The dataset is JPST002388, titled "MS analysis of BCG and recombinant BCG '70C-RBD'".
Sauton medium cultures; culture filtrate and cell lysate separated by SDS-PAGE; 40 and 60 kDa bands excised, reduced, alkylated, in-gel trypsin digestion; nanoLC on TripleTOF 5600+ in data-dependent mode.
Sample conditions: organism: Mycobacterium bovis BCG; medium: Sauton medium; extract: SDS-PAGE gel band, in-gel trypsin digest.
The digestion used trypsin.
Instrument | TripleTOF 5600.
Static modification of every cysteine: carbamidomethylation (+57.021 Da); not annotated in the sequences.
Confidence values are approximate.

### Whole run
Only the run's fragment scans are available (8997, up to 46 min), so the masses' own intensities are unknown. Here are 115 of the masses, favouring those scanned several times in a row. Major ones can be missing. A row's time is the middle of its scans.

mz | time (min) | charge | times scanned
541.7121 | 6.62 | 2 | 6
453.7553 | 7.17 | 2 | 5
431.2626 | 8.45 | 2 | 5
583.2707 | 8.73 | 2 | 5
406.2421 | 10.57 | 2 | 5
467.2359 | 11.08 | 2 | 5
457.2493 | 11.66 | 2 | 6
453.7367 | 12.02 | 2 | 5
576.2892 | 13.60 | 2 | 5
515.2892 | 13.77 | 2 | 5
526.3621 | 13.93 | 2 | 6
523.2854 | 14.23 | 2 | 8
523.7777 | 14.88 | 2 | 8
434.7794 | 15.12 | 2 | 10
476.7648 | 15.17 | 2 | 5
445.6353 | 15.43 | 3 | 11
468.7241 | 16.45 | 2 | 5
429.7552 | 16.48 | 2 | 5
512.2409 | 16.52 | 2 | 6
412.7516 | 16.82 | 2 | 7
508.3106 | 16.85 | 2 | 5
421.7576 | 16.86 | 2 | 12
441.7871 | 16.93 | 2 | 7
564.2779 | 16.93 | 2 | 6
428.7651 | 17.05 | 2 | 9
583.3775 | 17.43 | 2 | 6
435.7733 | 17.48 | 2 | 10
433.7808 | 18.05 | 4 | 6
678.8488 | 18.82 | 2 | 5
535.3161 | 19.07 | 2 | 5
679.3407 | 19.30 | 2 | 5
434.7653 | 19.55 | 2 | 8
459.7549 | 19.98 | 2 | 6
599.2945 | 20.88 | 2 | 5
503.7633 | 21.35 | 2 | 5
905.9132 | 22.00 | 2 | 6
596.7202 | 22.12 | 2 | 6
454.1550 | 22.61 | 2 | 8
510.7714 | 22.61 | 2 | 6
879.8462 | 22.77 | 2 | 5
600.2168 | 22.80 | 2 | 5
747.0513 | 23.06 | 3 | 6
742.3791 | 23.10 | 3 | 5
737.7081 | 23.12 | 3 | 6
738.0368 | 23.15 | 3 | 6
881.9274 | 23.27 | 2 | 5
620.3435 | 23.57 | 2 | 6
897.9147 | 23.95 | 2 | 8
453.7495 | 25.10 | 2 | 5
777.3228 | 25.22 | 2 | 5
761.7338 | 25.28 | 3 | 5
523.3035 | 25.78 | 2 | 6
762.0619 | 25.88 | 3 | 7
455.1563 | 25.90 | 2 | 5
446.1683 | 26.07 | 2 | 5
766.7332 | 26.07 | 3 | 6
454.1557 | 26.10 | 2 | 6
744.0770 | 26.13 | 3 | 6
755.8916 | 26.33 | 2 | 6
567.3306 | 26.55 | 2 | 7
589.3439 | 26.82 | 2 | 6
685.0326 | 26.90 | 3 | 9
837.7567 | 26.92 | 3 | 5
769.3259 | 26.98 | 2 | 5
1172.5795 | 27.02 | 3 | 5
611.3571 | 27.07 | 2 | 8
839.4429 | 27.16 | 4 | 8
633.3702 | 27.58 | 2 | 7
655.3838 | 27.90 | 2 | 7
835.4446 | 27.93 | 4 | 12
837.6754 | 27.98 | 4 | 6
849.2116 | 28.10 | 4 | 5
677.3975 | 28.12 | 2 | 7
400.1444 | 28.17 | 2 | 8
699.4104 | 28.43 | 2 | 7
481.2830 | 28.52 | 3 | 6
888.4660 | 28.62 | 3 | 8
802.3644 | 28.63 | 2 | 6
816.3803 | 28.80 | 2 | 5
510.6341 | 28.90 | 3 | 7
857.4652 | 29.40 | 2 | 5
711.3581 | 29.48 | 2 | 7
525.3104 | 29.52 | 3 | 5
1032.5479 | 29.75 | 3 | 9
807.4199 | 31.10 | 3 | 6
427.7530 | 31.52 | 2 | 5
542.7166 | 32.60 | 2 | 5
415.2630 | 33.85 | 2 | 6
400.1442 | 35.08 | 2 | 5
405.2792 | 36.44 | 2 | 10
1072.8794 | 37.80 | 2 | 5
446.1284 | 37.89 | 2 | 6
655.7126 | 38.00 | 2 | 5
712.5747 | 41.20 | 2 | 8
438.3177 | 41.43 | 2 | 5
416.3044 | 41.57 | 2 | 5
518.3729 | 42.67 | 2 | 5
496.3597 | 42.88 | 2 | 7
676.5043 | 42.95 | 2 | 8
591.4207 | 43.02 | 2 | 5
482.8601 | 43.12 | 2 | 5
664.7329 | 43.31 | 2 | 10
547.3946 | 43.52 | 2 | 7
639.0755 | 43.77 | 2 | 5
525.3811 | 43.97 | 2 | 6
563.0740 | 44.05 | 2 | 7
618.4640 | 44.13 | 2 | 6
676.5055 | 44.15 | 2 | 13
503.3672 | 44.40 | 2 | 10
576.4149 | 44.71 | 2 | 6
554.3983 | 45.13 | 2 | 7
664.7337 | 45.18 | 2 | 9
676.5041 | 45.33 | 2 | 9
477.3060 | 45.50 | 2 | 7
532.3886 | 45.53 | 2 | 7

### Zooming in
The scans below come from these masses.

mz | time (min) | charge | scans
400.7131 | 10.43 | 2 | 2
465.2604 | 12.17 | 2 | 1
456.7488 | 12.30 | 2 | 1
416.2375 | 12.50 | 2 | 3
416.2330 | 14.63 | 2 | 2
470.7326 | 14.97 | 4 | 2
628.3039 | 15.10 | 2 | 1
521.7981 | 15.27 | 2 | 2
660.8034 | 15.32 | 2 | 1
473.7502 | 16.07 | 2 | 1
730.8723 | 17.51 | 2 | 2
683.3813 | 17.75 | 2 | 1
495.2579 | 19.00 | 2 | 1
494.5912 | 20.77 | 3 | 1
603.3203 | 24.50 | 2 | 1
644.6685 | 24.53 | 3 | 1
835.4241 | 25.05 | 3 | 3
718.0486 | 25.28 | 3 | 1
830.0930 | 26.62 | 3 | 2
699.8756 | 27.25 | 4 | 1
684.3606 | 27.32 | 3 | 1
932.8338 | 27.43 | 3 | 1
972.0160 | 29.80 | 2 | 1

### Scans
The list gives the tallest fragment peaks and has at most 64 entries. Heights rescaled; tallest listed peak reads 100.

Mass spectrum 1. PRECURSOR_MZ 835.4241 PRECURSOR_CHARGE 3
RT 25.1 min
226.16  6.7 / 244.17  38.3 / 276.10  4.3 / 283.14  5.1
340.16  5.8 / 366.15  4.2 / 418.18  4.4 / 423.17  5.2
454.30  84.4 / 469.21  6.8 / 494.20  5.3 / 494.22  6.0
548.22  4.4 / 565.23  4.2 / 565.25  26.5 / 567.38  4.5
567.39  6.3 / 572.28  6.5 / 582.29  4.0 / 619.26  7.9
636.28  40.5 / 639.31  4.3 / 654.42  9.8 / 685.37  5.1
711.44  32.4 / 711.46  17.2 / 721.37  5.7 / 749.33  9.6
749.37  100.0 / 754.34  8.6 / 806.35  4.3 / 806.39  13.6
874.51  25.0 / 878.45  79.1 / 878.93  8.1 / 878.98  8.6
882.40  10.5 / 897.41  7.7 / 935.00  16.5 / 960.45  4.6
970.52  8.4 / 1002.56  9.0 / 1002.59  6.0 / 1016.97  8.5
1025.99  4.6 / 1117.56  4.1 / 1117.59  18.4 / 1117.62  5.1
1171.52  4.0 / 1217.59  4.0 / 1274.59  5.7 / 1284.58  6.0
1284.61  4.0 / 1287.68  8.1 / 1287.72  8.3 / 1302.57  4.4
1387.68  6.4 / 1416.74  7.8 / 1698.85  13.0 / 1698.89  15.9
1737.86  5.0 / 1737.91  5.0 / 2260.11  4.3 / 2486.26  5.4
Candidates:
* AFM[Oxidation]QAAIGPGQEGLDQYGSIPLPK, near certain
Assignments:
226.16  6.7 "n/a" / 244.17  38.3 "y_2" / 276.10  4.3 "int(M[Oxidation]Q)" / 283.14  5.1 "int(PGQ)"
340.16  5.8 "int(GPGQ)" / 366.15  4.2 "b_3" / 418.18  4.4 "int(M[Oxidation]QAA)" / 423.17  5.2 "int(FM[Oxidation]Q)"
454.30  84.4 "y_4" / 469.21  6.8 "int(PGQEG)" / 494.20  5.3 "b_4" / 494.22  6.0 "n/a"
548.22  4.4 "b_5-NH3" / 565.23  4.2 "n/a" / 565.25  26.5 "b_5" / 567.38  4.5 "n/a"
567.39  6.3 "y_5" / 572.28  6.5 "b_6-CH4SO" / 582.29  4.0 "int(PGQEGL)" / 619.26  7.9 "b_6-NH3"
636.28  40.5 "b_6" / 639.31  4.3 "n/a" / 654.42  9.8 "y_6" / 685.37  5.1 "b_7-CH4SO"
711.44  32.4 "y_7" / 711.46  17.2 "n/a" / 721.37  5.7 "n/a" / 749.33  9.6 "n/a"
749.37  100.0 "b_7" / 754.34  8.6 "n/a" / 806.35  4.3 "n/a" / 806.39  13.6 "b_8"
874.51  25.0 "y_8" / 878.45  79.1 "y_17++" / 878.93  8.1 "n/a" / 878.98  8.6 "n/a"
882.40  10.5 "n/a" / 897.41  7.7 "n/a" / 935.00  16.5 "y_18++" / 960.45  4.6 "b_10"
970.52  8.4 "y_19++" / 1002.56  9.0 "y_9" / 1002.59  6.0 "n/a" / 1016.97  8.5 "n/a"
1025.99  4.6 "n/a" / 1117.56  4.1 "n/a" / 1117.59  18.4 "y_10" / 1117.62  5.1 "n/a"
1171.52  4.0 "n/a" / 1217.59  4.0 "n/a" / 1274.59  5.7 "b_13" / 1284.58  6.0 "n/a"
1284.61  4.0 "n/a" / 1287.68  8.1 "y_12" / 1287.72  8.3 "n/a" / 1302.57  4.4 "n/a"
1387.68  6.4 "b_14" / 1416.74  7.8 "y_13" / 1698.85  13.0 "n/a" / 1698.89  15.9 "y_16"
1737.86  5.0 "y_17-H2O" / 1737.91  5.0 "n/a" / 2260.11  4.3 "n/a" / 2486.26  5.4 "n/a"

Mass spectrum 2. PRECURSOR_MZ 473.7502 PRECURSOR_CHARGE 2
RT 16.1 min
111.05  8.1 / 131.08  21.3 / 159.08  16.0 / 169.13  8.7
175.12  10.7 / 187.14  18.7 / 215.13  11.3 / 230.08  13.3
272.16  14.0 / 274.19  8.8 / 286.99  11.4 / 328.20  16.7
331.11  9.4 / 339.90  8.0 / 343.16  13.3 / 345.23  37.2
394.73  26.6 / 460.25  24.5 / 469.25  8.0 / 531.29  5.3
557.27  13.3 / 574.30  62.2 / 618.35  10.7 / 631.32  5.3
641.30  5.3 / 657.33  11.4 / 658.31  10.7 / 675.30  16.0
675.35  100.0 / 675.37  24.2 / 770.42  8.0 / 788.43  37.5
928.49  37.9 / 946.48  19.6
Candidates:
* SALTNDLGR, near certain
Assignments:
111.05  8.1 "n/a" / 131.08  21.3 "a_2" / 159.08  16.0 "b_2" / 169.13  8.7 "n/a"
175.12  10.7 "y_1" / 187.14  18.7 "n/a" / 215.13  11.3 "n/a" / 230.08  13.3 "n/a"
272.16  14.0 "b_3" / 274.19  8.8 "n/a" / 286.99  11.4 "n/a" / 328.20  16.7 "y_3-NH3"
331.11  9.4 "n/a" / 339.90  8.0 "n/a" / 343.16  13.3 "int(NDL)" / 345.23  37.2 "y_3"
394.73  26.6 "n/a" / 460.25  24.5 "y_4" / 469.25  8.0 "n/a" / 531.29  5.3 "n/a"
557.27  13.3 "y_5-NH3" / 574.30  62.2 "y_5" / 618.35  10.7 "n/a" / 631.32  5.3 "n/a"
641.30  5.3 "n/a" / 657.33  11.4 "y_6-H2O" / 658.31  10.7 "y_6-NH3" / 675.30  16.0 "n/a"
675.35  100.0 "y_6" / 675.37  24.2 "n/a" / 770.42  8.0 "y_7-H2O" / 788.43  37.5 "y_7"
928.49  37.9 "n/a" / 946.48  19.6 "n/a"

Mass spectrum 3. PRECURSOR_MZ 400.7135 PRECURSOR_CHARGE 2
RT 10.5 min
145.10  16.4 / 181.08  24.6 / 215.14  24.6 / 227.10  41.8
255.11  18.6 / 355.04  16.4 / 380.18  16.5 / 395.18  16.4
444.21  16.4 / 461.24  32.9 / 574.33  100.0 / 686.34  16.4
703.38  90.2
Candidates:
* PELNTAR, very likely
Assignments:
145.10  16.4 "n/a" / 181.08  24.6 "n/a" / 215.14  24.6 "n/a" / 227.10  41.8 "b_2"
255.11  18.6 "n/a" / 355.04  16.4 "n/a" / 380.18  16.5 "n/a" / 395.18  16.4 "n/a"
444.21  16.4 "y_4-NH3" / 461.24  32.9 "y_4" / 574.33  100.0 "y_5" / 686.34  16.4 "y_6-NH3"
703.38  90.2 "y_6"

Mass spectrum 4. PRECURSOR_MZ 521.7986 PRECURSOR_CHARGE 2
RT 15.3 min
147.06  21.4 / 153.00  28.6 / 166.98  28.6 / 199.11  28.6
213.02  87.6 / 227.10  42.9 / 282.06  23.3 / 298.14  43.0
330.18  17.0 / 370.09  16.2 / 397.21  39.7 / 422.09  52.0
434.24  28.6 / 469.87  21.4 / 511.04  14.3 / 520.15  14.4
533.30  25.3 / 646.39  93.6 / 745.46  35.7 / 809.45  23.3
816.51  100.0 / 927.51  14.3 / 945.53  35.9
Candidates:
* PEAVIVSTAR, near certain
Assignments:
147.06  21.4 "n/a" / 153.00  28.6 "n/a" / 166.98  28.6 "n/a" / 199.11  28.6 "n/a"
213.02  87.6 "n/a" / 227.10  42.9 "b_2" / 282.06  23.3 "n/a" / 298.14  43.0 "b_3"
330.18  17.0 "y_3-NH3" / 370.09  16.2 "n/a" / 397.21  39.7 "b_4" / 422.09  52.0 "n/a"
434.24  28.6 "y_4" / 469.87  21.4 "n/a" / 511.04  14.3 "n/a" / 520.15  14.4 "n/a"
533.30  25.3 "y_5" / 646.39  93.6 "y_6" / 745.46  35.7 "y_7" / 809.45  23.3 "n/a"
816.51  100.0 "y_8" / 927.51  14.3 "y_9-H2O" / 945.53  35.9 "y_9"

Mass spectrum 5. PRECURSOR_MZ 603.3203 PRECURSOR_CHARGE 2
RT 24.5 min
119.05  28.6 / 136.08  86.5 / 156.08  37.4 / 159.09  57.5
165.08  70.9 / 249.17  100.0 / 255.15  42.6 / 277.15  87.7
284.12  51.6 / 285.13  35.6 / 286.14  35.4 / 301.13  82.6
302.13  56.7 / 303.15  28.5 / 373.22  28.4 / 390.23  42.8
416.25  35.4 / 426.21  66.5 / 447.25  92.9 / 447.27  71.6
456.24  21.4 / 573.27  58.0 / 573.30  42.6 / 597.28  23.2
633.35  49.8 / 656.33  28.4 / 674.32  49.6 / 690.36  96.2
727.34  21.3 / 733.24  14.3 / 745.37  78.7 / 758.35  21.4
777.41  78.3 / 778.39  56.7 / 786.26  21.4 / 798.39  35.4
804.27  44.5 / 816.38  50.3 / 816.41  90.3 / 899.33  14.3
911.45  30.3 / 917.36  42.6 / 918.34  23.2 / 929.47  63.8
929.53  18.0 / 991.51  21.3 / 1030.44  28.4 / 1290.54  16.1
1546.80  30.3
Candidates:
* YLLAATFGNVH, near certain
Assignments:
119.05  28.6 "n/a" / 136.08  86.5 "Imm-Y" / 156.08  37.4 "y_1" / 159.09  57.5 "n/a"
165.08  70.9 "n/a" / 249.17  100.0 "n/a" / 255.15  42.6 "y_2" / 277.15  87.7 "b_2"
284.12  51.6 "n/a" / 285.13  35.6 "n/a" / 286.14  35.4 "n/a" / 301.13  82.6 "n/a"
302.13  56.7 "n/a" / 303.15  28.5 "n/a" / 373.22  28.4 "n/a" / 390.23  42.8 "b_3"
416.25  35.4 "n/a" / 426.21  66.5 "y_4" / 447.25  92.9 "n/a" / 447.27  71.6 "n/a"
456.24  21.4 "y_9-H2O++" / 573.27  58.0 "y_5" / 573.30  42.6 "n/a" / 597.28  23.2 "n/a"
633.35  49.8 "b_6" / 656.33  28.4 "n/a" / 674.32  49.6 "y_6" / 690.36  96.2 "n/a"
727.34  21.3 "y_7-H2O" / 733.24  14.3 "n/a" / 745.37  78.7 "y_7" / 758.35  21.4 "n/a"
777.41  78.3 "n/a" / 778.39  56.7 "n/a" / 786.26  21.4 "n/a" / 798.39  35.4 "y_8-H2O"
804.27  44.5 "n/a" / 816.38  50.3 "n/a" / 816.41  90.3 "y_8" / 899.33  14.3 "n/a"
911.45  30.3 "n/a" / 917.36  42.6 "n/a" / 918.34  23.2 "n/a" / 929.47  63.8 "y_9"
929.53  18.0 "n/a" / 991.51  21.3 "n/a" / 1030.44  28.4 "n/a" / 1290.54  16.1 "n/a"
1546.80  30.3 "n/a"

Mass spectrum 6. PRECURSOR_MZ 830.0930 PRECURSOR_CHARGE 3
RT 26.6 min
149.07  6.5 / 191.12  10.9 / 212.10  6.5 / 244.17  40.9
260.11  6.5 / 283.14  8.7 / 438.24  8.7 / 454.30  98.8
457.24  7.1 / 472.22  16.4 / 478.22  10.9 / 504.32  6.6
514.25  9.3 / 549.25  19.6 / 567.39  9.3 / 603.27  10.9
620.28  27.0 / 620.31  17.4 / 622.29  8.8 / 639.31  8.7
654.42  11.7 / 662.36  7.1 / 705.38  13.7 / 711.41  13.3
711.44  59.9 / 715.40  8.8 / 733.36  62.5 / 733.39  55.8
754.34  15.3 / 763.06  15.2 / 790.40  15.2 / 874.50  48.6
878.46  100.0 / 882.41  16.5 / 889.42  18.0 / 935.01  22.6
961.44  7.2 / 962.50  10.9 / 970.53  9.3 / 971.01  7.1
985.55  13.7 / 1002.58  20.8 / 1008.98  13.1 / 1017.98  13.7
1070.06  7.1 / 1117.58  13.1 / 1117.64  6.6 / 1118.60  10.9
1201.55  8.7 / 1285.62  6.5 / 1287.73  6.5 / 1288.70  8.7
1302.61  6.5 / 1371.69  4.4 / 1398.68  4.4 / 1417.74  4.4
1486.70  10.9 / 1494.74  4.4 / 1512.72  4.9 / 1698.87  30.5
Relative to scan 1, this peptide measures about 15.99 Da lighter. Recurring here: scan 1's y_5, y_6, y_7, y_8, y_10, y_16, y_17++ and y_18++. Moved by the same mass: that scan's b_4 to 478.22, b_5 to 549.25, b_6 to 620.28, b_7 to 733.36, b_8 to 790.40.
Candidates:
* AFMQAAIGPGQEGLDQYGSIPLPK, near certain
Assignments:
149.07  6.5 "n/a" / 191.12  10.9 "a_2" / 212.10  6.5 "int(GPG)" / 244.17  40.9 "y_2"
260.11  6.5 "int(MQ)" / 283.14  8.7 "int(PGQ)" / 438.24  8.7 "n/a" / 454.30  98.8 "y_4"
457.24  7.1 "n/a" / 472.22  16.4 "n/a" / 478.22  10.9 "b_4" / 504.32  6.6 "n/a"
514.25  9.3 "n/a" / 549.25  19.6 "b_5" / 567.39  9.3 "y_5" / 603.27  10.9 "b_6-NH3"
620.28  27.0 "b_6" / 620.31  17.4 "n/a" / 622.29  8.8 "n/a" / 639.31  8.7 "n/a"
654.42  11.7 "y_6" / 662.36  7.1 "n/a" / 705.38  13.7 "n/a" / 711.41  13.3 "n/a"
711.44  59.9 "y_7" / 715.40  8.8 "n/a" / 733.36  62.5 "b_7" / 733.39  55.8 "n/a"
754.34  15.3 "n/a" / 763.06  15.2 "n/a" / 790.40  15.2 "b_8" / 874.50  48.6 "y_8"
878.46  100.0 "y_17++" / 882.41  16.5 "n/a" / 889.42  18.0 "n/a" / 935.01  22.6 "y_18++"
961.44  7.2 "n/a" / 962.50  10.9 "n/a" / 970.53  9.3 "n/a" / 971.01  7.1 "n/a"
985.55  13.7 "y_9-NH3" / 1002.58  20.8 "n/a" / 1008.98  13.1 "n/a" / 1017.98  13.7 "n/a"
1070.06  7.1 "y_21++" / 1117.58  13.1 "y_10" / 1117.64  6.6 "n/a" / 1118.60  10.9 "n/a"
1201.55  8.7 "b_12" / 1285.62  6.5 "n/a" / 1287.73  6.5 "n/a" / 1288.70  8.7 "n/a"
1302.61  6.5 "n/a" / 1371.69  4.4 "b_14" / 1398.68  4.4 "n/a" / 1417.74  4.4 "n/a"
1486.70  10.9 "b_15" / 1494.74  4.4 "n/a" / 1512.72  4.9 "n/a" / 1698.87  30.5 "y_16"

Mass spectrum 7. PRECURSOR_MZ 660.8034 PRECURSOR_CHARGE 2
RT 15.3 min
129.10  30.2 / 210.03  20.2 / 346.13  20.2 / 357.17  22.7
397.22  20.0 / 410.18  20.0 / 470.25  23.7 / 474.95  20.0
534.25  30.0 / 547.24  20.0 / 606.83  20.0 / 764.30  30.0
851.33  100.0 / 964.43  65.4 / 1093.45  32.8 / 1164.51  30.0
Candidates:
* GVAELSDDETER, near certain
Assignments:
129.10  30.2 "a_2" / 210.03  20.2 "n/a" / 346.13  20.2 "n/a" / 357.17  22.7 "b_4"
397.22  20.0 "n/a" / 410.18  20.0 "n/a" / 470.25  23.7 "b_5" / 474.95  20.0 "n/a"
534.25  30.0 "y_4" / 547.24  20.0 "y_9++" / 606.83  20.0 "n/a" / 764.30  30.0 "y_6"
851.33  100.0 "y_7" / 964.43  65.4 "y_8" / 1093.45  32.8 "y_9" / 1164.51  30.0 "y_10"

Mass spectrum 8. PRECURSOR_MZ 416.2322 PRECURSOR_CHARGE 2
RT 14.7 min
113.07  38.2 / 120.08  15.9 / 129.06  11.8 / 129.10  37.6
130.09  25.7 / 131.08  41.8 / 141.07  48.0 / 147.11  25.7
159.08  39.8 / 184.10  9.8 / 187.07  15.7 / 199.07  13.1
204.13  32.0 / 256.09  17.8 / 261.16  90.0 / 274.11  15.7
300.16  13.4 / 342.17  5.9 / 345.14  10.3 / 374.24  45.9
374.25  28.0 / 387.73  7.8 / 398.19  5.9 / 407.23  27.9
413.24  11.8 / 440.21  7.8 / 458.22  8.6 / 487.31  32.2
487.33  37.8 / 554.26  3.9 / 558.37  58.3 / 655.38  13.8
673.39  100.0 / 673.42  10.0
Candidates:
* GTDALIGGK, near certain
Assignments:
113.07  38.2 "n/a" / 120.08  15.9 "n/a" / 129.06  11.8 "n/a" / 129.10  37.6 "y_1-H2O"
130.09  25.7 "y_1-NH3" / 131.08  41.8 "a_2" / 141.07  48.0 "b_2-H2O" / 147.11  25.7 "y_1"
159.08  39.8 "b_2" / 184.10  9.8 "n/a" / 187.07  15.7 "int(DA)" / 199.07  13.1 "n/a"
204.13  32.0 "y_2" / 256.09  17.8 "b_3-H2O" / 261.16  90.0 "y_3" / 274.11  15.7 "n/a"
300.16  13.4 "int(DAL)" / 342.17  5.9 "n/a" / 345.14  10.3 "b_4" / 374.24  45.9 "y_4"
374.25  28.0 "n/a" / 387.73  7.8 "y_8++" / 398.19  5.9 "n/a" / 407.23  27.9 "precursor-H2O++"
413.24  11.8 "int(DALI)" / 440.21  7.8 "b_5-H2O" / 458.22  8.6 "b_5" / 487.31  32.2 "n/a"
487.33  37.8 "y_5" / 554.26  3.9 "n/a" / 558.37  58.3 "y_6" / 655.38  13.8 "y_7-H2O"
673.39  100.0 "y_7" / 673.42  10.0 "n/a"

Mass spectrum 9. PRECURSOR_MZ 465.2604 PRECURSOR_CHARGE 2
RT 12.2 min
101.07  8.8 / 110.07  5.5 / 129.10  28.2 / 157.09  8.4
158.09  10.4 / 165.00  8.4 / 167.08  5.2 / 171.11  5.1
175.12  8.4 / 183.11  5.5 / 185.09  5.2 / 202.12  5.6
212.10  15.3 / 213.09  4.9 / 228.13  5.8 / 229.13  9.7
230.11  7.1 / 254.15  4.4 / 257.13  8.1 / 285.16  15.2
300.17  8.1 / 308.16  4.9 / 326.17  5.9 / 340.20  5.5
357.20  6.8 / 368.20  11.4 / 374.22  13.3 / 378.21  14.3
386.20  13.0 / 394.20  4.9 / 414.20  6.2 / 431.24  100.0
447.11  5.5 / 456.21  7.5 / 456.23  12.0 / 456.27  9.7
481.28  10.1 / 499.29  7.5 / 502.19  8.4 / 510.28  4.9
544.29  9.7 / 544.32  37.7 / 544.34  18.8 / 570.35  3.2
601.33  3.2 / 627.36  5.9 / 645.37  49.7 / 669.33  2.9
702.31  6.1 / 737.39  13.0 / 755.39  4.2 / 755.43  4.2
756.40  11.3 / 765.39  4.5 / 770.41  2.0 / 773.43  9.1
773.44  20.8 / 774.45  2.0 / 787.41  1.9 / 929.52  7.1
Candidates:
* GVQTIGGAAR, near certain
Assignments:
101.07  8.8 "Imm-Q" / 110.07  5.5 "n/a" / 129.10  28.2 "a_2" / 157.09  8.4 "b_2"
158.09  10.4 "y_1-NH3" / 165.00  8.4 "n/a" / 167.08  5.2 "n/a" / 171.11  5.1 "n/a"
175.12  8.4 "y_1" / 183.11  5.5 "n/a" / 185.09  5.2 "n/a" / 202.12  5.6 "n/a"
212.10  15.3 "n/a" / 213.09  4.9 "n/a" / 228.13  5.8 "int(VQ)" / 229.13  9.7 "y_2-NH3"
230.11  7.1 "n/a" / 254.15  4.4 "n/a" / 257.13  8.1 "n/a" / 285.16  15.2 "b_3"
300.17  8.1 "y_3-NH3" / 308.16  4.9 "n/a" / 326.17  5.9 "n/a" / 340.20  5.5 "n/a"
357.20  6.8 "n/a" / 368.20  11.4 "b_4-H2O" / 374.22  13.3 "y_4" / 378.21  14.3 "y_8-H2O++"
386.20  13.0 "b_4" / 394.20  4.9 "n/a" / 414.20  6.2 "y_5-NH3" / 431.24  100.0 "y_5"
447.11  5.5 "n/a" / 456.21  7.5 "n/a" / 456.23  12.0 "n/a" / 456.27  9.7 "n/a"
481.28  10.1 "b_5-H2O" / 499.29  7.5 "b_5" / 502.19  8.4 "n/a" / 510.28  4.9 "n/a"
544.29  9.7 "n/a" / 544.32  37.7 "y_6" / 544.34  18.8 "n/a" / 570.35  3.2 "n/a"
601.33  3.2 "n/a" / 627.36  5.9 "y_7-H2O" / 645.37  49.7 "y_7" / 669.33  2.9 "n/a"
702.31  6.1 "n/a" / 737.39  13.0 "b_9-H2O" / 755.39  4.2 "b_9" / 755.43  4.2 "n/a"
756.40  11.3 "y_8-NH3" / 765.39  4.5 "n/a" / 770.41  2.0 "n/a" / 773.43  9.1 "y_8"
773.44  20.8 "n/a" / 774.45  2.0 "n/a" / 787.41  1.9 "n/a" / 929.52  7.1 "precursor"

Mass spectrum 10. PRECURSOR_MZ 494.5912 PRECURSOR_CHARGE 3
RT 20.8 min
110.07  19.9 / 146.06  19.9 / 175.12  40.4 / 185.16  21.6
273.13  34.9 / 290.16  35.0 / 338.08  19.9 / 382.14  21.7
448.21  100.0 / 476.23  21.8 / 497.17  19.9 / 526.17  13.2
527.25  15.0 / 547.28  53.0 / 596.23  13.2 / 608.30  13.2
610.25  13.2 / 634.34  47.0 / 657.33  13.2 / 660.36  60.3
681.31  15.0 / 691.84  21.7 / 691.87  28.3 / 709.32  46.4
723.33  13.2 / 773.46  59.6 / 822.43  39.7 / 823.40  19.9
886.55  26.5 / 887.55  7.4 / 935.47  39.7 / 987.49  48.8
Candidates:
* VDDEHLLLVASDR, near certain
Assignments:
110.07  19.9 "Imm-H" / 146.06  19.9 "n/a" / 175.12  40.4 "y_1" / 185.16  21.6 "n/a"
273.13  34.9 "n/a" / 290.16  35.0 "n/a" / 338.08  19.9 "n/a" / 382.14  21.7 "int(DEH)"
448.21  100.0 "y_4" / 476.23  21.8 "n/a" / 497.17  19.9 "n/a" / 526.17  13.2 "n/a"
527.25  15.0 "n/a" / 547.28  53.0 "y_5" / 596.23  13.2 "b_5" / 608.30  13.2 "n/a"
610.25  13.2 "n/a" / 634.34  47.0 "y_11++" / 657.33  13.2 "n/a" / 660.36  60.3 "y_6"
681.31  15.0 "n/a" / 691.84  21.7 "y_12++" / 691.87  28.3 "n/a" / 709.32  46.4 "b_6"
723.33  13.2 "n/a" / 773.46  59.6 "y_7" / 822.43  39.7 "n/a" / 823.40  19.9 "n/a"
886.55  26.5 "n/a" / 887.55  7.4 "n/a" / 935.47  39.7 "b_8" / 987.49  48.8 "n/a"

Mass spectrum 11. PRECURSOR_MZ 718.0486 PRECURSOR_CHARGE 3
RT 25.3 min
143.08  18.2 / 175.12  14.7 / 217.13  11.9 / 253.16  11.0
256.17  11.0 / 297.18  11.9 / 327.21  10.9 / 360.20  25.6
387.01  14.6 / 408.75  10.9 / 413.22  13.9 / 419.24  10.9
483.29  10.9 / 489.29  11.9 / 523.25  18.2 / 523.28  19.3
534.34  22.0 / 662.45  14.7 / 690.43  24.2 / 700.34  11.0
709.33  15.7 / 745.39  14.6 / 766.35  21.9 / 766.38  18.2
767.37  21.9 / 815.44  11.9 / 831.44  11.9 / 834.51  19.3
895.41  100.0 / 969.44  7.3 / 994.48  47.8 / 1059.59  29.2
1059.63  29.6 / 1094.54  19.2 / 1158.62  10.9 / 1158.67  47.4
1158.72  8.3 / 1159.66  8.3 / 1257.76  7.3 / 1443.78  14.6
Candidates:
* HILGLGVSGPQVVEGWYGQR, very likely
Assignments:
143.08  18.2 "n/a" / 175.12  14.7 "y_1" / 217.13  11.9 "n/a" / 253.16  11.0 "n/a"
256.17  11.0 "n/a" / 297.18  11.9 "n/a" / 327.21  10.9 "n/a" / 360.20  25.6 "y_3"
387.01  14.6 "n/a" / 408.75  10.9 "n/a" / 413.22  13.9 "n/a" / 419.24  10.9 "n/a"
483.29  10.9 "n/a" / 489.29  11.9 "n/a" / 523.25  18.2 "n/a" / 523.28  19.3 "n/a"
534.34  22.0 "b_5" / 662.45  14.7 "n/a" / 690.43  24.2 "b_7" / 700.34  11.0 "n/a"
709.33  15.7 "y_5" / 745.39  14.6 "n/a" / 766.35  21.9 "n/a" / 766.38  18.2 "n/a"
767.37  21.9 "n/a" / 815.44  11.9 "b_16++" / 831.44  11.9 "n/a" / 834.51  19.3 "n/a"
895.41  100.0 "y_7" / 969.44  7.3 "n/a" / 994.48  47.8 "y_8" / 1059.59  29.2 "b_11"
1059.63  29.6 "n/a" / 1094.54  19.2 "n/a" / 1158.62  10.9 "n/a" / 1158.67  47.4 "b_12"
1158.72  8.3 "n/a" / 1159.66  8.3 "n/a" / 1257.76  7.3 "n/a" / 1443.78  14.6 "b_15"

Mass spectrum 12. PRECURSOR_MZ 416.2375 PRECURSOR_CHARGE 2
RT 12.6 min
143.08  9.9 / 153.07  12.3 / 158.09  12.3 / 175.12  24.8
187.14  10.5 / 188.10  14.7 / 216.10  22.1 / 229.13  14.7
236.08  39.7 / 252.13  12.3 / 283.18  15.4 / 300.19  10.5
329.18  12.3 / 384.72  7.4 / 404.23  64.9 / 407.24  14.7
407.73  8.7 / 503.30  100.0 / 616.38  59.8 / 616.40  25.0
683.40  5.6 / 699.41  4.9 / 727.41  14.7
Candidates:
* NTLVSAAR, near certain
Assignments:
143.08  9.9 "int(AA)" / 153.07  12.3 "n/a" / 158.09  12.3 "y_1-NH3" / 175.12  24.8 "y_1"
187.14  10.5 "n/a" / 188.10  14.7 "a_2" / 216.10  22.1 "b_2" / 229.13  14.7 "y_2-NH3"
236.08  39.7 "n/a" / 252.13  12.3 "n/a" / 283.18  15.4 "n/a" / 300.19  10.5 "n/a"
329.18  12.3 "b_3" / 384.72  7.4 "n/a" / 404.23  64.9 "y_4" / 407.24  14.7 "precursor-H2O++"
407.73  8.7 "precursor-NH3++" / 503.30  100.0 "y_5" / 616.38  59.8 "y_6" / 616.40  25.0 "n/a"
683.40  5.6 "n/a" / 699.41  4.9 "y_7-H2O" / 727.41  14.7 "n/a"

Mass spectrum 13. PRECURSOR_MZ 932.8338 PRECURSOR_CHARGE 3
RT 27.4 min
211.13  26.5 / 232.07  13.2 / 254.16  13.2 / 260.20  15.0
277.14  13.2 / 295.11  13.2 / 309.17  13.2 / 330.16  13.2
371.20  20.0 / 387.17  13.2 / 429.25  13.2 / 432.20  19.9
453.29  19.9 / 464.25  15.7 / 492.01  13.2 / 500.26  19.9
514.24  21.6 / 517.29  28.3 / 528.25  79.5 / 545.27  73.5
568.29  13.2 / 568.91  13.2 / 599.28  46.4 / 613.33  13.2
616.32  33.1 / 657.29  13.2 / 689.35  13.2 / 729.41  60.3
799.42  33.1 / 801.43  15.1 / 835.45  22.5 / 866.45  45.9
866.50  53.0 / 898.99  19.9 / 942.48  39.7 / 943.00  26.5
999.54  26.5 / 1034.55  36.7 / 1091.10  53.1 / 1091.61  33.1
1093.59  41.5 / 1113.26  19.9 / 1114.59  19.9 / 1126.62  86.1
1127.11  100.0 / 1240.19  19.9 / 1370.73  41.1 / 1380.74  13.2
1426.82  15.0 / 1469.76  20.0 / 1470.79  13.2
Candidates:
* GLM[Oxidation]NIALAISAQQVNYNLPGVSEHLK, very likely
Assignments:
211.13  26.5 "n/a" / 232.07  13.2 "n/a" / 254.16  13.2 "n/a" / 260.20  15.0 "y_2"
277.14  13.2 "n/a" / 295.11  13.2 "n/a" / 309.17  13.2 "n/a" / 330.16  13.2 "n/a"
371.20  20.0 "n/a" / 387.17  13.2 "n/a" / 429.25  13.2 "n/a" / 432.20  19.9 "b_4"
453.29  19.9 "n/a" / 464.25  15.7 "n/a" / 492.01  13.2 "n/a" / 500.26  19.9 "n/a"
514.24  21.6 "n/a" / 517.29  28.3 "n/a" / 528.25  79.5 "b_5-NH3" / 545.27  73.5 "b_5"
568.29  13.2 "n/a" / 568.91  13.2 "n/a" / 599.28  46.4 "b_6-NH3" / 613.33  13.2 "y_5"
616.32  33.1 "b_6" / 657.29  13.2 "n/a" / 689.35  13.2 "n/a" / 729.41  60.3 "b_7"
799.42  33.1 "y_14++" / 801.43  15.1 "n/a" / 835.45  22.5 "n/a" / 866.45  45.9 "n/a"
866.50  53.0 "n/a" / 898.99  19.9 "y_16++" / 942.48  39.7 "y_17++" / 943.00  26.5 "n/a"
999.54  26.5 "n/a" / 1034.55  36.7 "y_19++" / 1091.10  53.1 "y_20++" / 1091.61  33.1 "n/a"
1093.59  41.5 "y_10" / 1113.26  19.9 "n/a" / 1114.59  19.9 "n/a" / 1126.62  86.1 "y_21++"
1127.11  100.0 "n/a" / 1240.19  19.9 "y_23++" / 1370.73  41.1 "y_12" / 1380.74  13.2 "n/a"
1426.82  15.0 "n/a" / 1469.76  20.0 "y_13" / 1470.79  13.2 "n/a"

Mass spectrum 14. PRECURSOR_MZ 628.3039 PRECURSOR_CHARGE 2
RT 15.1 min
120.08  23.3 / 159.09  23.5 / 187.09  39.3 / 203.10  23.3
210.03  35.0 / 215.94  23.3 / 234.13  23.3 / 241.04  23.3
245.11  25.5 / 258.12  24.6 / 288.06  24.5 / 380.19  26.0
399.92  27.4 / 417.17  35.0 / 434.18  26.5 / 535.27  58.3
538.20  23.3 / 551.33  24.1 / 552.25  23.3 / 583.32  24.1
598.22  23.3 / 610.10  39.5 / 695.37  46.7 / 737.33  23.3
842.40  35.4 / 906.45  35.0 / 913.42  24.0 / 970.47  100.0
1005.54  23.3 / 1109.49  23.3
Candidates:
* ADVGAM[Oxidation]QSFVSK, very likely
Assignments:
120.08  23.3 "Imm-F" / 159.09  23.5 "n/a" / 187.09  39.3 "n/a" / 203.10  23.3 "n/a"
210.03  35.0 "n/a" / 215.94  23.3 "n/a" / 234.13  23.3 "n/a" / 241.04  23.3 "n/a"
245.11  25.5 "n/a" / 258.12  24.6 "n/a" / 288.06  24.5 "n/a" / 380.19  26.0 "n/a"
399.92  27.4 "n/a" / 417.17  35.0 "n/a" / 434.18  26.5 "n/a" / 535.27  58.3 "y_10++"
538.20  23.3 "n/a" / 551.33  24.1 "n/a" / 552.25  23.3 "n/a" / 583.32  24.1 "n/a"
598.22  23.3 "n/a" / 610.10  39.5 "n/a" / 695.37  46.7 "y_6" / 737.33  23.3 "n/a"
842.40  35.4 "n/a" / 906.45  35.0 "n/a" / 913.42  24.0 "n/a" / 970.47  100.0 "y_9"
1005.54  23.3 "y_10-CH4SO" / 1109.49  23.3 "b_11"

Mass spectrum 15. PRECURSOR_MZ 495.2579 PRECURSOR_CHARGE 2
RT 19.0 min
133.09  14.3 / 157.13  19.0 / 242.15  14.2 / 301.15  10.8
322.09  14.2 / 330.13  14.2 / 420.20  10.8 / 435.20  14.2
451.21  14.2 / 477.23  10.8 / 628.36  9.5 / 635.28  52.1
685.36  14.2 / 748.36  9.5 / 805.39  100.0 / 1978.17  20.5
Candidates:
* ALGIAEEMR, near certain
Assignments:
133.09  14.3 "n/a" / 157.13  19.0 "a_2" / 242.15  14.2 "b_3" / 301.15  10.8 "n/a"
322.09  14.2 "n/a" / 330.13  14.2 "n/a" / 420.20  10.8 "n/a" / 435.20  14.2 "y_3"
451.21  14.2 "n/a" / 477.23  10.8 "n/a" / 628.36  9.5 "n/a" / 635.28  52.1 "y_5"
685.36  14.2 "n/a" / 748.36  9.5 "y_6" / 805.39  100.0 "y_7" / 1978.17  20.5 "n/a"

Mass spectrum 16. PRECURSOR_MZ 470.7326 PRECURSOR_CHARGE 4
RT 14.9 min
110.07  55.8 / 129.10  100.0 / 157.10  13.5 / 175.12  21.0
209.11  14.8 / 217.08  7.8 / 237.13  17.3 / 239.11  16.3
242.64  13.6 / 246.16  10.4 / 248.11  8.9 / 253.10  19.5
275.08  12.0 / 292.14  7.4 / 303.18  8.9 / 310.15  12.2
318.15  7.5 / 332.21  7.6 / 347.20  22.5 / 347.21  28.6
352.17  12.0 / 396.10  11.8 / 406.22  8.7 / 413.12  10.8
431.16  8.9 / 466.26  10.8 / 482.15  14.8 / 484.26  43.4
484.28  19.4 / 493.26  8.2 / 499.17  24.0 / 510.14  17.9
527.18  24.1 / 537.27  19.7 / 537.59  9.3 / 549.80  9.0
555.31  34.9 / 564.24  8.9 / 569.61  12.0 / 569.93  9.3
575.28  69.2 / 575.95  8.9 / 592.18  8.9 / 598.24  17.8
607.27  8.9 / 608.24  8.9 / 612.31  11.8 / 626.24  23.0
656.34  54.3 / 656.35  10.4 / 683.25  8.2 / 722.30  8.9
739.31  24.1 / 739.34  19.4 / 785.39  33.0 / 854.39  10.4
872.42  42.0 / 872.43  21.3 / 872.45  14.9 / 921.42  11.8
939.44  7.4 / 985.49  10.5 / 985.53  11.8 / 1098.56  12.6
Candidates:
* GVNCDHVLISETAHTAR, near certain
Assignments:
110.07  55.8 "Imm-H" / 129.10  100.0 "a_2" / 157.10  13.5 "b_2" / 175.12  21.0 "y_1"
209.11  14.8 "n/a" / 217.08  7.8 "int(SE)" / 237.13  17.3 "int(HV)" / 239.11  16.3 "int(HT)"
242.64  13.6 "y_4++" / 246.16  10.4 "y_2" / 248.11  8.9 "n/a" / 253.10  19.5 "n/a"
275.08  12.0 "int(NC)" / 292.14  7.4 "n/a" / 303.18  8.9 "n/a" / 310.15  12.2 "int(TAH)"
318.15  7.5 "n/a" / 332.21  7.6 "n/a" / 347.20  22.5 "n/a" / 347.21  28.6 "n/a"
352.17  12.0 "n/a" / 396.10  11.8 "n/a" / 406.22  8.7 "n/a" / 413.12  10.8 "n/a"
431.16  8.9 "b_4" / 466.26  10.8 "y_4-H2O" / 482.15  14.8 "n/a" / 484.26  43.4 "y_4"
484.28  19.4 "n/a" / 493.26  8.2 "y_9++" / 499.17  24.0 "n/a" / 510.14  17.9 "n/a"
527.18  24.1 "n/a" / 537.27  19.7 "y_14+++" / 537.59  9.3 "n/a" / 549.80  9.0 "y_10++"
555.31  34.9 "y_5" / 564.24  8.9 "n/a" / 569.61  12.0 "n/a" / 569.93  9.3 "n/a"
575.28  69.2 "y_15+++" / 575.95  8.9 "n/a" / 592.18  8.9 "n/a" / 598.24  17.8 "n/a"
607.27  8.9 "n/a" / 608.24  8.9 "n/a" / 612.31  11.8 "n/a" / 626.24  23.0 "n/a"
656.34  54.3 "n/a" / 656.35  10.4 "y_6" / 683.25  8.2 "b_6" / 722.30  8.9 "n/a"
739.31  24.1 "n/a" / 739.34  19.4 "n/a" / 785.39  33.0 "y_7" / 854.39  10.4 "n/a"
872.42  42.0 "y_8" / 872.43  21.3 "n/a" / 872.45  14.9 "n/a" / 921.42  11.8 "n/a"
939.44  7.4 "n/a" / 985.49  10.5 "n/a" / 985.53  11.8 "n/a" / 1098.56  12.6 "n/a"

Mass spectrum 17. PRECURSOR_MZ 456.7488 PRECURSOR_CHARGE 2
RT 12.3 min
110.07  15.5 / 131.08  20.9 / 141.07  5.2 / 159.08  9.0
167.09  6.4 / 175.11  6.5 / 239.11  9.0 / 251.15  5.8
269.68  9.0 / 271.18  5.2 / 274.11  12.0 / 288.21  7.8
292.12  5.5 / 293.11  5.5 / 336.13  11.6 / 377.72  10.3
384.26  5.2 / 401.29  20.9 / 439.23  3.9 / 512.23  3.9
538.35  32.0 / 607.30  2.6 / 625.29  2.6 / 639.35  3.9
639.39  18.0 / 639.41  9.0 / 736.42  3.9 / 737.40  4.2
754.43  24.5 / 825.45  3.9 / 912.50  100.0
Candidates:
* SADTHLLR, near certain
Assignments:
110.07  15.5 "Imm-H" / 131.08  20.9 "a_2" / 141.07  5.2 "b_2-H2O" / 159.08  9.0 "b_2"
167.09  6.4 "n/a" / 175.11  6.5 "n/a" / 239.11  9.0 "n/a" / 251.15  5.8 "int(HL)"
269.68  9.0 "y_4++" / 271.18  5.2 "y_2-NH3" / 274.11  12.0 "b_3" / 288.21  7.8 "y_2"
292.12  5.5 "n/a" / 293.11  5.5 "n/a" / 336.13  11.6 "n/a" / 377.72  10.3 "y_6++"
384.26  5.2 "y_3-NH3" / 401.29  20.9 "y_3" / 439.23  3.9 "n/a" / 512.23  3.9 "n/a"
538.35  32.0 "y_4" / 607.30  2.6 "n/a" / 625.29  2.6 "b_6" / 639.35  3.9 "n/a"
639.39  18.0 "y_5" / 639.41  9.0 "n/a" / 736.42  3.9 "y_6-H2O" / 737.40  4.2 "y_6-NH3"
754.43  24.5 "y_6" / 825.45  3.9 "y_7" / 912.50  100.0 "precursor"

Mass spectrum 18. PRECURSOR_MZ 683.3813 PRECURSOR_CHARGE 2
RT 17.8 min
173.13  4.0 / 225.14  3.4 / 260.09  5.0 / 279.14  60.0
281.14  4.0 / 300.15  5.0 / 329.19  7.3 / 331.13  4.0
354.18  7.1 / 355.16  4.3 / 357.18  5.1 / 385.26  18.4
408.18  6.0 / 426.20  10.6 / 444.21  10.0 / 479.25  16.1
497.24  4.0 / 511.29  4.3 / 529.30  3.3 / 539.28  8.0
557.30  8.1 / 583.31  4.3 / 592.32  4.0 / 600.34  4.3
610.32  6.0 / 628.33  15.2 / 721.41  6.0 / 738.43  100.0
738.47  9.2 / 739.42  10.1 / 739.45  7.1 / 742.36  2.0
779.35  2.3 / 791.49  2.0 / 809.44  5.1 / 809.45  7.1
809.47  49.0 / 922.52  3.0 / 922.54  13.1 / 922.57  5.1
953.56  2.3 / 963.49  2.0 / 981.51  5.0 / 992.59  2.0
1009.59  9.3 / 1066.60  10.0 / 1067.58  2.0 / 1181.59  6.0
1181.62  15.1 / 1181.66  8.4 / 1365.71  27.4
Candidates:
* LADGSLAPQQPLR, near certain
Assignments:
173.13  4.0 "n/a" / 225.14  3.4 "n/a" / 260.09  5.0 "n/a" / 279.14  60.0 "n/a"
281.14  4.0 "n/a" / 300.15  5.0 "b_3" / 329.19  7.3 "n/a" / 331.13  4.0 "int(ADGS)"
354.18  7.1 "n/a" / 355.16  4.3 "n/a" / 357.18  5.1 "b_4" / 385.26  18.4 "y_3"
408.18  6.0 "n/a" / 426.20  10.6 "b_5-H2O" / 444.21  10.0 "b_5" / 479.25  16.1 "n/a"
497.24  4.0 "n/a" / 511.29  4.3 "n/a" / 529.30  3.3 "n/a" / 539.28  8.0 "b_6-H2O"
557.30  8.1 "b_6" / 583.31  4.3 "n/a" / 592.32  4.0 "n/a" / 600.34  4.3 "a_7"
610.32  6.0 "b_7-H2O" / 628.33  15.2 "b_7" / 721.41  6.0 "y_6-NH3" / 738.43  100.0 "y_6"
738.47  9.2 "n/a" / 739.42  10.1 "n/a" / 739.45  7.1 "n/a" / 742.36  2.0 "n/a"
779.35  2.3 "n/a" / 791.49  2.0 "n/a" / 809.44  5.1 "n/a" / 809.45  7.1 "n/a"
809.47  49.0 "y_7" / 922.52  3.0 "n/a" / 922.54  13.1 "y_8" / 922.57  5.1 "n/a"
953.56  2.3 "n/a" / 963.49  2.0 "b_10-H2O" / 981.51  5.0 "b_10" / 992.59  2.0 "n/a"
1009.59  9.3 "y_9" / 1066.60  10.0 "y_10" / 1067.58  2.0 "n/a" / 1181.59  6.0 "n/a"
1181.62  15.1 "y_11" / 1181.66  8.4 "n/a" / 1365.71  27.4 "n/a"

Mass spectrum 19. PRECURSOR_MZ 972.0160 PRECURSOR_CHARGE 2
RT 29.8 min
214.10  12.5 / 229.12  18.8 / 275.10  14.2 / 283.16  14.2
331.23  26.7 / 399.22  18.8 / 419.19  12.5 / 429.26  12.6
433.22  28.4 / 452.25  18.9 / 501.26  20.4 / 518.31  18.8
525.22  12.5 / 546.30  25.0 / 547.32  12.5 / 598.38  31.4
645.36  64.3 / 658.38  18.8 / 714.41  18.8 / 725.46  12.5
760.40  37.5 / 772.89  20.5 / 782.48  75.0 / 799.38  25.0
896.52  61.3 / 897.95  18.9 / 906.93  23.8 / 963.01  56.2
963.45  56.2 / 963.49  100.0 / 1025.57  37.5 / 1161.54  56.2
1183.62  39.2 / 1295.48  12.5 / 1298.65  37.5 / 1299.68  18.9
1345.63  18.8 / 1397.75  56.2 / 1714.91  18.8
Candidates:
* DLLGFVDGTENPSGPIAIK, near certain
Assignments:
214.10  12.5 "n/a" / 229.12  18.8 "n/a" / 275.10  14.2 "n/a" / 283.16  14.2 "n/a"
331.23  26.7 "y_3" / 399.22  18.8 "b_4" / 419.19  12.5 "int(GFVD)" / 429.26  12.6 "n/a"
433.22  28.4 "n/a" / 452.25  18.9 "int(PSGPI)" / 501.26  20.4 "n/a" / 518.31  18.8 "n/a"
525.22  12.5 "n/a" / 546.30  25.0 "b_5" / 547.32  12.5 "n/a" / 598.38  31.4 "y_6"
645.36  64.3 "b_6" / 658.38  18.8 "n/a" / 714.41  18.8 "n/a" / 725.46  12.5 "n/a"
760.40  37.5 "b_7" / 772.89  20.5 "y_15++" / 782.48  75.0 "y_8" / 799.38  25.0 "n/a"
896.52  61.3 "y_9" / 897.95  18.9 "n/a" / 906.93  23.8 "n/a" / 963.01  56.2 "precursor-H2O++"
963.45  56.2 "n/a" / 963.49  100.0 "precursor-NH3++" / 1025.57  37.5 "y_10" / 1161.54  56.2 "b_11"
1183.62  39.2 "y_12" / 1295.48  12.5 "n/a" / 1298.65  37.5 "y_13" / 1299.68  18.9 "n/a"
1345.63  18.8 "b_13" / 1397.75  56.2 "y_14" / 1714.91  18.8 "y_17"

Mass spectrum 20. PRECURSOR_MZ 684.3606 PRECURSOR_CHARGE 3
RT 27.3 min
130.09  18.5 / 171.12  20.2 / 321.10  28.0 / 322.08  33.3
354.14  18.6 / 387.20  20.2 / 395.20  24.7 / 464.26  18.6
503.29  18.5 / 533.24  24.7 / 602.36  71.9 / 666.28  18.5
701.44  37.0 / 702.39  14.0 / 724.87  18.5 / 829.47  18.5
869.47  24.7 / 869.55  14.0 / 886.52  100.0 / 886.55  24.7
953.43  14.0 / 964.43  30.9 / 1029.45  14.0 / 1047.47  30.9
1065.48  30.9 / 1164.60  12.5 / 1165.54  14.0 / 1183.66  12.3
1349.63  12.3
Candidates:
* LGSELTM[Oxidation]TDTVGQVVLGWK selected as M+1, very likely
Assignments:
130.09  18.5 "y_1-NH3" / 171.12  20.2 "b_2" / 321.10  28.0 "n/a" / 322.08  33.3 "n/a"
354.14  18.6 "n/a" / 387.20  20.2 "n/a" / 395.20  24.7 "n/a" / 464.26  18.6 "n/a"
503.29  18.5 "y_4" / 533.24  24.7 "n/a" / 602.36  71.9 "y_5" / 666.28  18.5 "n/a"
701.44  37.0 "y_6" / 702.39  14.0 "n/a" / 724.87  18.5 "n/a" / 829.47  18.5 "n/a"
869.47  24.7 "n/a" / 869.55  14.0 "n/a" / 886.52  100.0 "y_8" / 886.55  24.7 "n/a"
953.43  14.0 "n/a" / 964.43  30.9 "b_9" / 1029.45  14.0 "n/a" / 1047.47  30.9 "b_10-H2O"
1065.48  30.9 "b_10" / 1164.60  12.5 "n/a" / 1165.54  14.0 "n/a" / 1183.66  12.3 "y_11-H2O"
1349.63  12.3 "b_13"

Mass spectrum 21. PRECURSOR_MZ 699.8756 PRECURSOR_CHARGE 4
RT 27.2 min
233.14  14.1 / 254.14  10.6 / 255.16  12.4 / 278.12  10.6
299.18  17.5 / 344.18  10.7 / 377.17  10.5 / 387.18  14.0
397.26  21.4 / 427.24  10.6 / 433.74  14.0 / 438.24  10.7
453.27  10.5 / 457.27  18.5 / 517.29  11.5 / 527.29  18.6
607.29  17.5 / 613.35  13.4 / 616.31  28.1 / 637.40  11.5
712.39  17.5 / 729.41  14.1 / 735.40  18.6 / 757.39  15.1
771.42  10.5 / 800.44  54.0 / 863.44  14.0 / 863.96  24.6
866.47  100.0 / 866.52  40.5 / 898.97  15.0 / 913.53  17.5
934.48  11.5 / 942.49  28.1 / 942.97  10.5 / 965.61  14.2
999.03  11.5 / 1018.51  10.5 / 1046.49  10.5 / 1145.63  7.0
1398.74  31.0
The same neutral mass as scan 13, at another charge and at about the same time. The peaks in common include that scan's b_6, b_7, y_16++ and y_17++.
Candidates:
* GLM[Oxidation]NIALAISAQQVNYNLPGVSEHLK, very likely
Assignments:
233.14  14.1 "n/a" / 254.14  10.6 "n/a" / 255.16  12.4 "n/a" / 278.12  10.6 "n/a"
299.18  17.5 "n/a" / 344.18  10.7 "n/a" / 377.17  10.5 "n/a" / 387.18  14.0 "n/a"
397.26  21.4 "y_3" / 427.24  10.6 "n/a" / 433.74  14.0 "y_8++" / 438.24  10.7 "n/a"
453.27  10.5 "n/a" / 457.27  18.5 "n/a" / 517.29  11.5 "n/a" / 527.29  18.6 "n/a"
607.29  17.5 "int(PGVSEH)" / 613.35  13.4 "n/a" / 616.31  28.1 "b_6" / 637.40  11.5 "n/a"
712.39  17.5 "y_6" / 729.41  14.1 "b_7" / 735.40  18.6 "y_13++" / 757.39  15.1 "n/a"
771.42  10.5 "n/a" / 800.44  54.0 "b_8" / 863.44  14.0 "y_15++" / 863.96  24.6 "n/a"
866.47  100.0 "y_8" / 866.52  40.5 "n/a" / 898.97  15.0 "y_16++" / 913.53  17.5 "b_9"
934.48  11.5 "n/a" / 942.49  28.1 "y_17++" / 942.97  10.5 "n/a" / 965.61  14.2 "n/a"
999.03  11.5 "y_18++" / 1018.51  10.5 "n/a" / 1046.49  10.5 "n/a" / 1145.63  7.0 "n/a"
1398.74  31.0 "precursor++"

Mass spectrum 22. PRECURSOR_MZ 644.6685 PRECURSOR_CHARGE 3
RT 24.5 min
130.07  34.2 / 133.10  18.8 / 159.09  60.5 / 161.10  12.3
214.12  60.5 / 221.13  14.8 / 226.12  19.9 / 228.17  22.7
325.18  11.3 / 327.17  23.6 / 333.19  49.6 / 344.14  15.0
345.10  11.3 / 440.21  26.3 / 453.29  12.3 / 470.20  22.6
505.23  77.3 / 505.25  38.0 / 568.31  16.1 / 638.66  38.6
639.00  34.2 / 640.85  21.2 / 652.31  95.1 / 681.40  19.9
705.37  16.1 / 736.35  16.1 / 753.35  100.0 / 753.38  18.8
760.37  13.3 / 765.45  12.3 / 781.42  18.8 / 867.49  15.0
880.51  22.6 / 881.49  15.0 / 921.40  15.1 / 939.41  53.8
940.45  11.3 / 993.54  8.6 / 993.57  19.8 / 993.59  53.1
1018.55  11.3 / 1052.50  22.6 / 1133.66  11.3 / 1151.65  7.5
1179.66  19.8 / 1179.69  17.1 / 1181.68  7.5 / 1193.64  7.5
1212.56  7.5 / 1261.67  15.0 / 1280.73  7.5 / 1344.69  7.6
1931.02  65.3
Candidates:
* VNVKPQVDLWTFGDTGR, near certain
Assignments:
130.07  34.2 "n/a" / 133.10  18.8 "n/a" / 159.09  60.5 "Imm-W" / 161.10  12.3 "n/a"
214.12  60.5 "b_2" / 221.13  14.8 "n/a" / 226.12  19.9 "int(PQ)" / 228.17  22.7 "n/a"
325.18  11.3 "b_6-NH3++" / 327.17  23.6 "n/a" / 333.19  49.6 "y_3" / 344.14  15.0 "n/a"
345.10  11.3 "n/a" / 440.21  26.3 "int(PQVD)" / 453.29  12.3 "n/a" / 470.20  22.6 "n/a"
505.23  77.3 "y_5" / 505.25  38.0 "n/a" / 568.31  16.1 "n/a" / 638.66  38.6 "precursor-H2O+++"
639.00  34.2 "precursor-NH3+++" / 640.85  21.2 "b_11++" / 652.31  95.1 "y_6" / 681.40  19.9 "n/a"
705.37  16.1 "n/a" / 736.35  16.1 "n/a" / 753.35  100.0 "y_7" / 753.38  18.8 "n/a"
760.37  13.3 "n/a" / 765.45  12.3 "b_7" / 781.42  18.8 "n/a" / 867.49  15.0 "n/a"
880.51  22.6 "n/a" / 881.49  15.0 "n/a" / 921.40  15.1 "n/a" / 939.41  53.8 "n/a"
940.45  11.3 "n/a" / 993.54  8.6 "n/a" / 993.57  19.8 "b_9" / 993.59  53.1 "n/a"
1018.55  11.3 "n/a" / 1052.50  22.6 "y_9" / 1133.66  11.3 "n/a" / 1151.65  7.5 "a_10"
1179.66  19.8 "b_10" / 1179.69  17.1 "n/a" / 1181.68  7.5 "n/a" / 1193.64  7.5 "n/a"
1212.56  7.5 "n/a" / 1261.67  15.0 "n/a" / 1280.73  7.5 "n/a" / 1344.69  7.6 "n/a"
1931.02  65.3 "n/a"

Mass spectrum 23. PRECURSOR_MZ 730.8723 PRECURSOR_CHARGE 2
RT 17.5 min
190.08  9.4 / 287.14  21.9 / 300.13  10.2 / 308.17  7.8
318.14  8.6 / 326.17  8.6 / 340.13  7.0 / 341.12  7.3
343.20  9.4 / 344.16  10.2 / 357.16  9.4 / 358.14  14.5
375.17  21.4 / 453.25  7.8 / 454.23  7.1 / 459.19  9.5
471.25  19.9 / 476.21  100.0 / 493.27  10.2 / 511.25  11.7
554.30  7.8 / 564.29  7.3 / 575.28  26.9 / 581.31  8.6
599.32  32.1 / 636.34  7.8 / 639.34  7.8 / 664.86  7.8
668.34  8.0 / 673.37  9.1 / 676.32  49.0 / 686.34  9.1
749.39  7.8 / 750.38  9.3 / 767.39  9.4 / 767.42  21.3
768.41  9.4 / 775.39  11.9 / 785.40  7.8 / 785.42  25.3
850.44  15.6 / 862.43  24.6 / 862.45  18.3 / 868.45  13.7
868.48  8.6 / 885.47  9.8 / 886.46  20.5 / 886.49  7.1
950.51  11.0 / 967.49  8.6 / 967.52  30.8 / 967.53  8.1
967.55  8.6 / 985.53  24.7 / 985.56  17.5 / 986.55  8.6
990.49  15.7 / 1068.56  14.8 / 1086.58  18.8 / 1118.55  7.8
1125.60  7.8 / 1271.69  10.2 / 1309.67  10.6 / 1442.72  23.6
Candidates:
* QTLQGASVTVTGQGN, near certain
Assignments:
190.08  9.4 "y_2" / 287.14  21.9 "n/a" / 300.13  10.2 "n/a" / 308.17  7.8 "n/a"
318.14  8.6 "y_3" / 326.17  8.6 "b_3-NH3" / 340.13  7.0 "n/a" / 341.12  7.3 "n/a"
343.20  9.4 "b_3" / 344.16  10.2 "n/a" / 357.16  9.4 "n/a" / 358.14  14.5 "y_4-NH3"
375.17  21.4 "y_4" / 453.25  7.8 "b_4-H2O" / 454.23  7.1 "b_4-NH3" / 459.19  9.5 "y_5-NH3"
471.25  19.9 "b_4" / 476.21  100.0 "y_5" / 493.27  10.2 "n/a" / 511.25  11.7 "b_5-NH3"
554.30  7.8 "n/a" / 564.29  7.3 "n/a" / 575.28  26.9 "y_6" / 581.31  8.6 "b_6-H2O"
599.32  32.1 "b_6" / 636.34  7.8 "n/a" / 639.34  7.8 "n/a" / 664.86  7.8 "n/a"
668.34  8.0 "b_7-H2O" / 673.37  9.1 "n/a" / 676.32  49.0 "y_7" / 686.34  9.1 "b_7"
749.39  7.8 "n/a" / 750.38  9.3 "n/a" / 767.39  9.4 "b_8-H2O" / 767.42  21.3 "n/a"
768.41  9.4 "n/a" / 775.39  11.9 "y_8" / 785.40  7.8 "n/a" / 785.42  25.3 "b_8"
850.44  15.6 "n/a" / 862.43  24.6 "y_9" / 862.45  18.3 "n/a" / 868.45  13.7 "b_9-H2O"
868.48  8.6 "n/a" / 885.47  9.8 "n/a" / 886.46  20.5 "b_9" / 886.49  7.1 "n/a"
950.51  11.0 "n/a" / 967.49  8.6 "n/a" / 967.52  30.8 "b_10-H2O" / 967.53  8.1 "n/a"
967.55  8.6 "n/a" / 985.53  24.7 "b_10" / 985.56  17.5 "n/a" / 986.55  8.6 "n/a"
990.49  15.7 "y_11" / 1068.56  14.8 "b_11-H2O" / 1086.58  18.8 "b_11" / 1118.55  7.8 "y_12"
1125.60  7.8 "b_12-H2O" / 1271.69  10.2 "n/a" / 1309.67  10.6 "n/a" / 1442.72  23.6 "n/a"

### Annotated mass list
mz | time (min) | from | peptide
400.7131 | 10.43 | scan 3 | PELNTAR
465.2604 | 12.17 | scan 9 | GVQTIGGAAR
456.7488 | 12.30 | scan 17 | SADTHLLR
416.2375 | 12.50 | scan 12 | NTLVSAAR
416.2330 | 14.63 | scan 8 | GTDALIGGK
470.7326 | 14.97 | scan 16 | GVNCDHVLISETAHTAR
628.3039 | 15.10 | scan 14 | ADVGAM[Oxidation]QSFVSK
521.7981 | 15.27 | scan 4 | PEAVIVSTAR
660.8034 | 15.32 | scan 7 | GVAELSDDETER
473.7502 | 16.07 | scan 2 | SALTNDLGR
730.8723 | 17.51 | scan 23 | QTLQGASVTVTGQGN
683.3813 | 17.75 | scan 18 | LADGSLAPQQPLR
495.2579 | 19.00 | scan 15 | ALGIAEEMR
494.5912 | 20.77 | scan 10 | VDDEHLLLVASDR
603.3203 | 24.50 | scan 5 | YLLAATFGNVH
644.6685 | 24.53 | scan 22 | VNVKPQVDLWTFGDTGR
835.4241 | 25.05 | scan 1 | AFM[Oxidation]QAAIGPGQEGLDQYGSIPLPK
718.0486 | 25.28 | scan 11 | HILGLGVSGPQVVEGWYGQR
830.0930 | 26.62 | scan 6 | AFMQAAIGPGQEGLDQYGSIPLPK
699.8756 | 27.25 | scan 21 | GLM[Oxidation]NIALAISAQQVNYNLPGVSEHLK
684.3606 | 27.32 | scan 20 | LGSELTM[Oxidation]TDTVGQVVLGWK selected as M+1
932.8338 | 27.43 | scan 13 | GLM[Oxidation]NIALAISAQQVNYNLPGVSEHLK
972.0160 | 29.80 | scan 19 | DLLGFVDGTENPSGPIAIK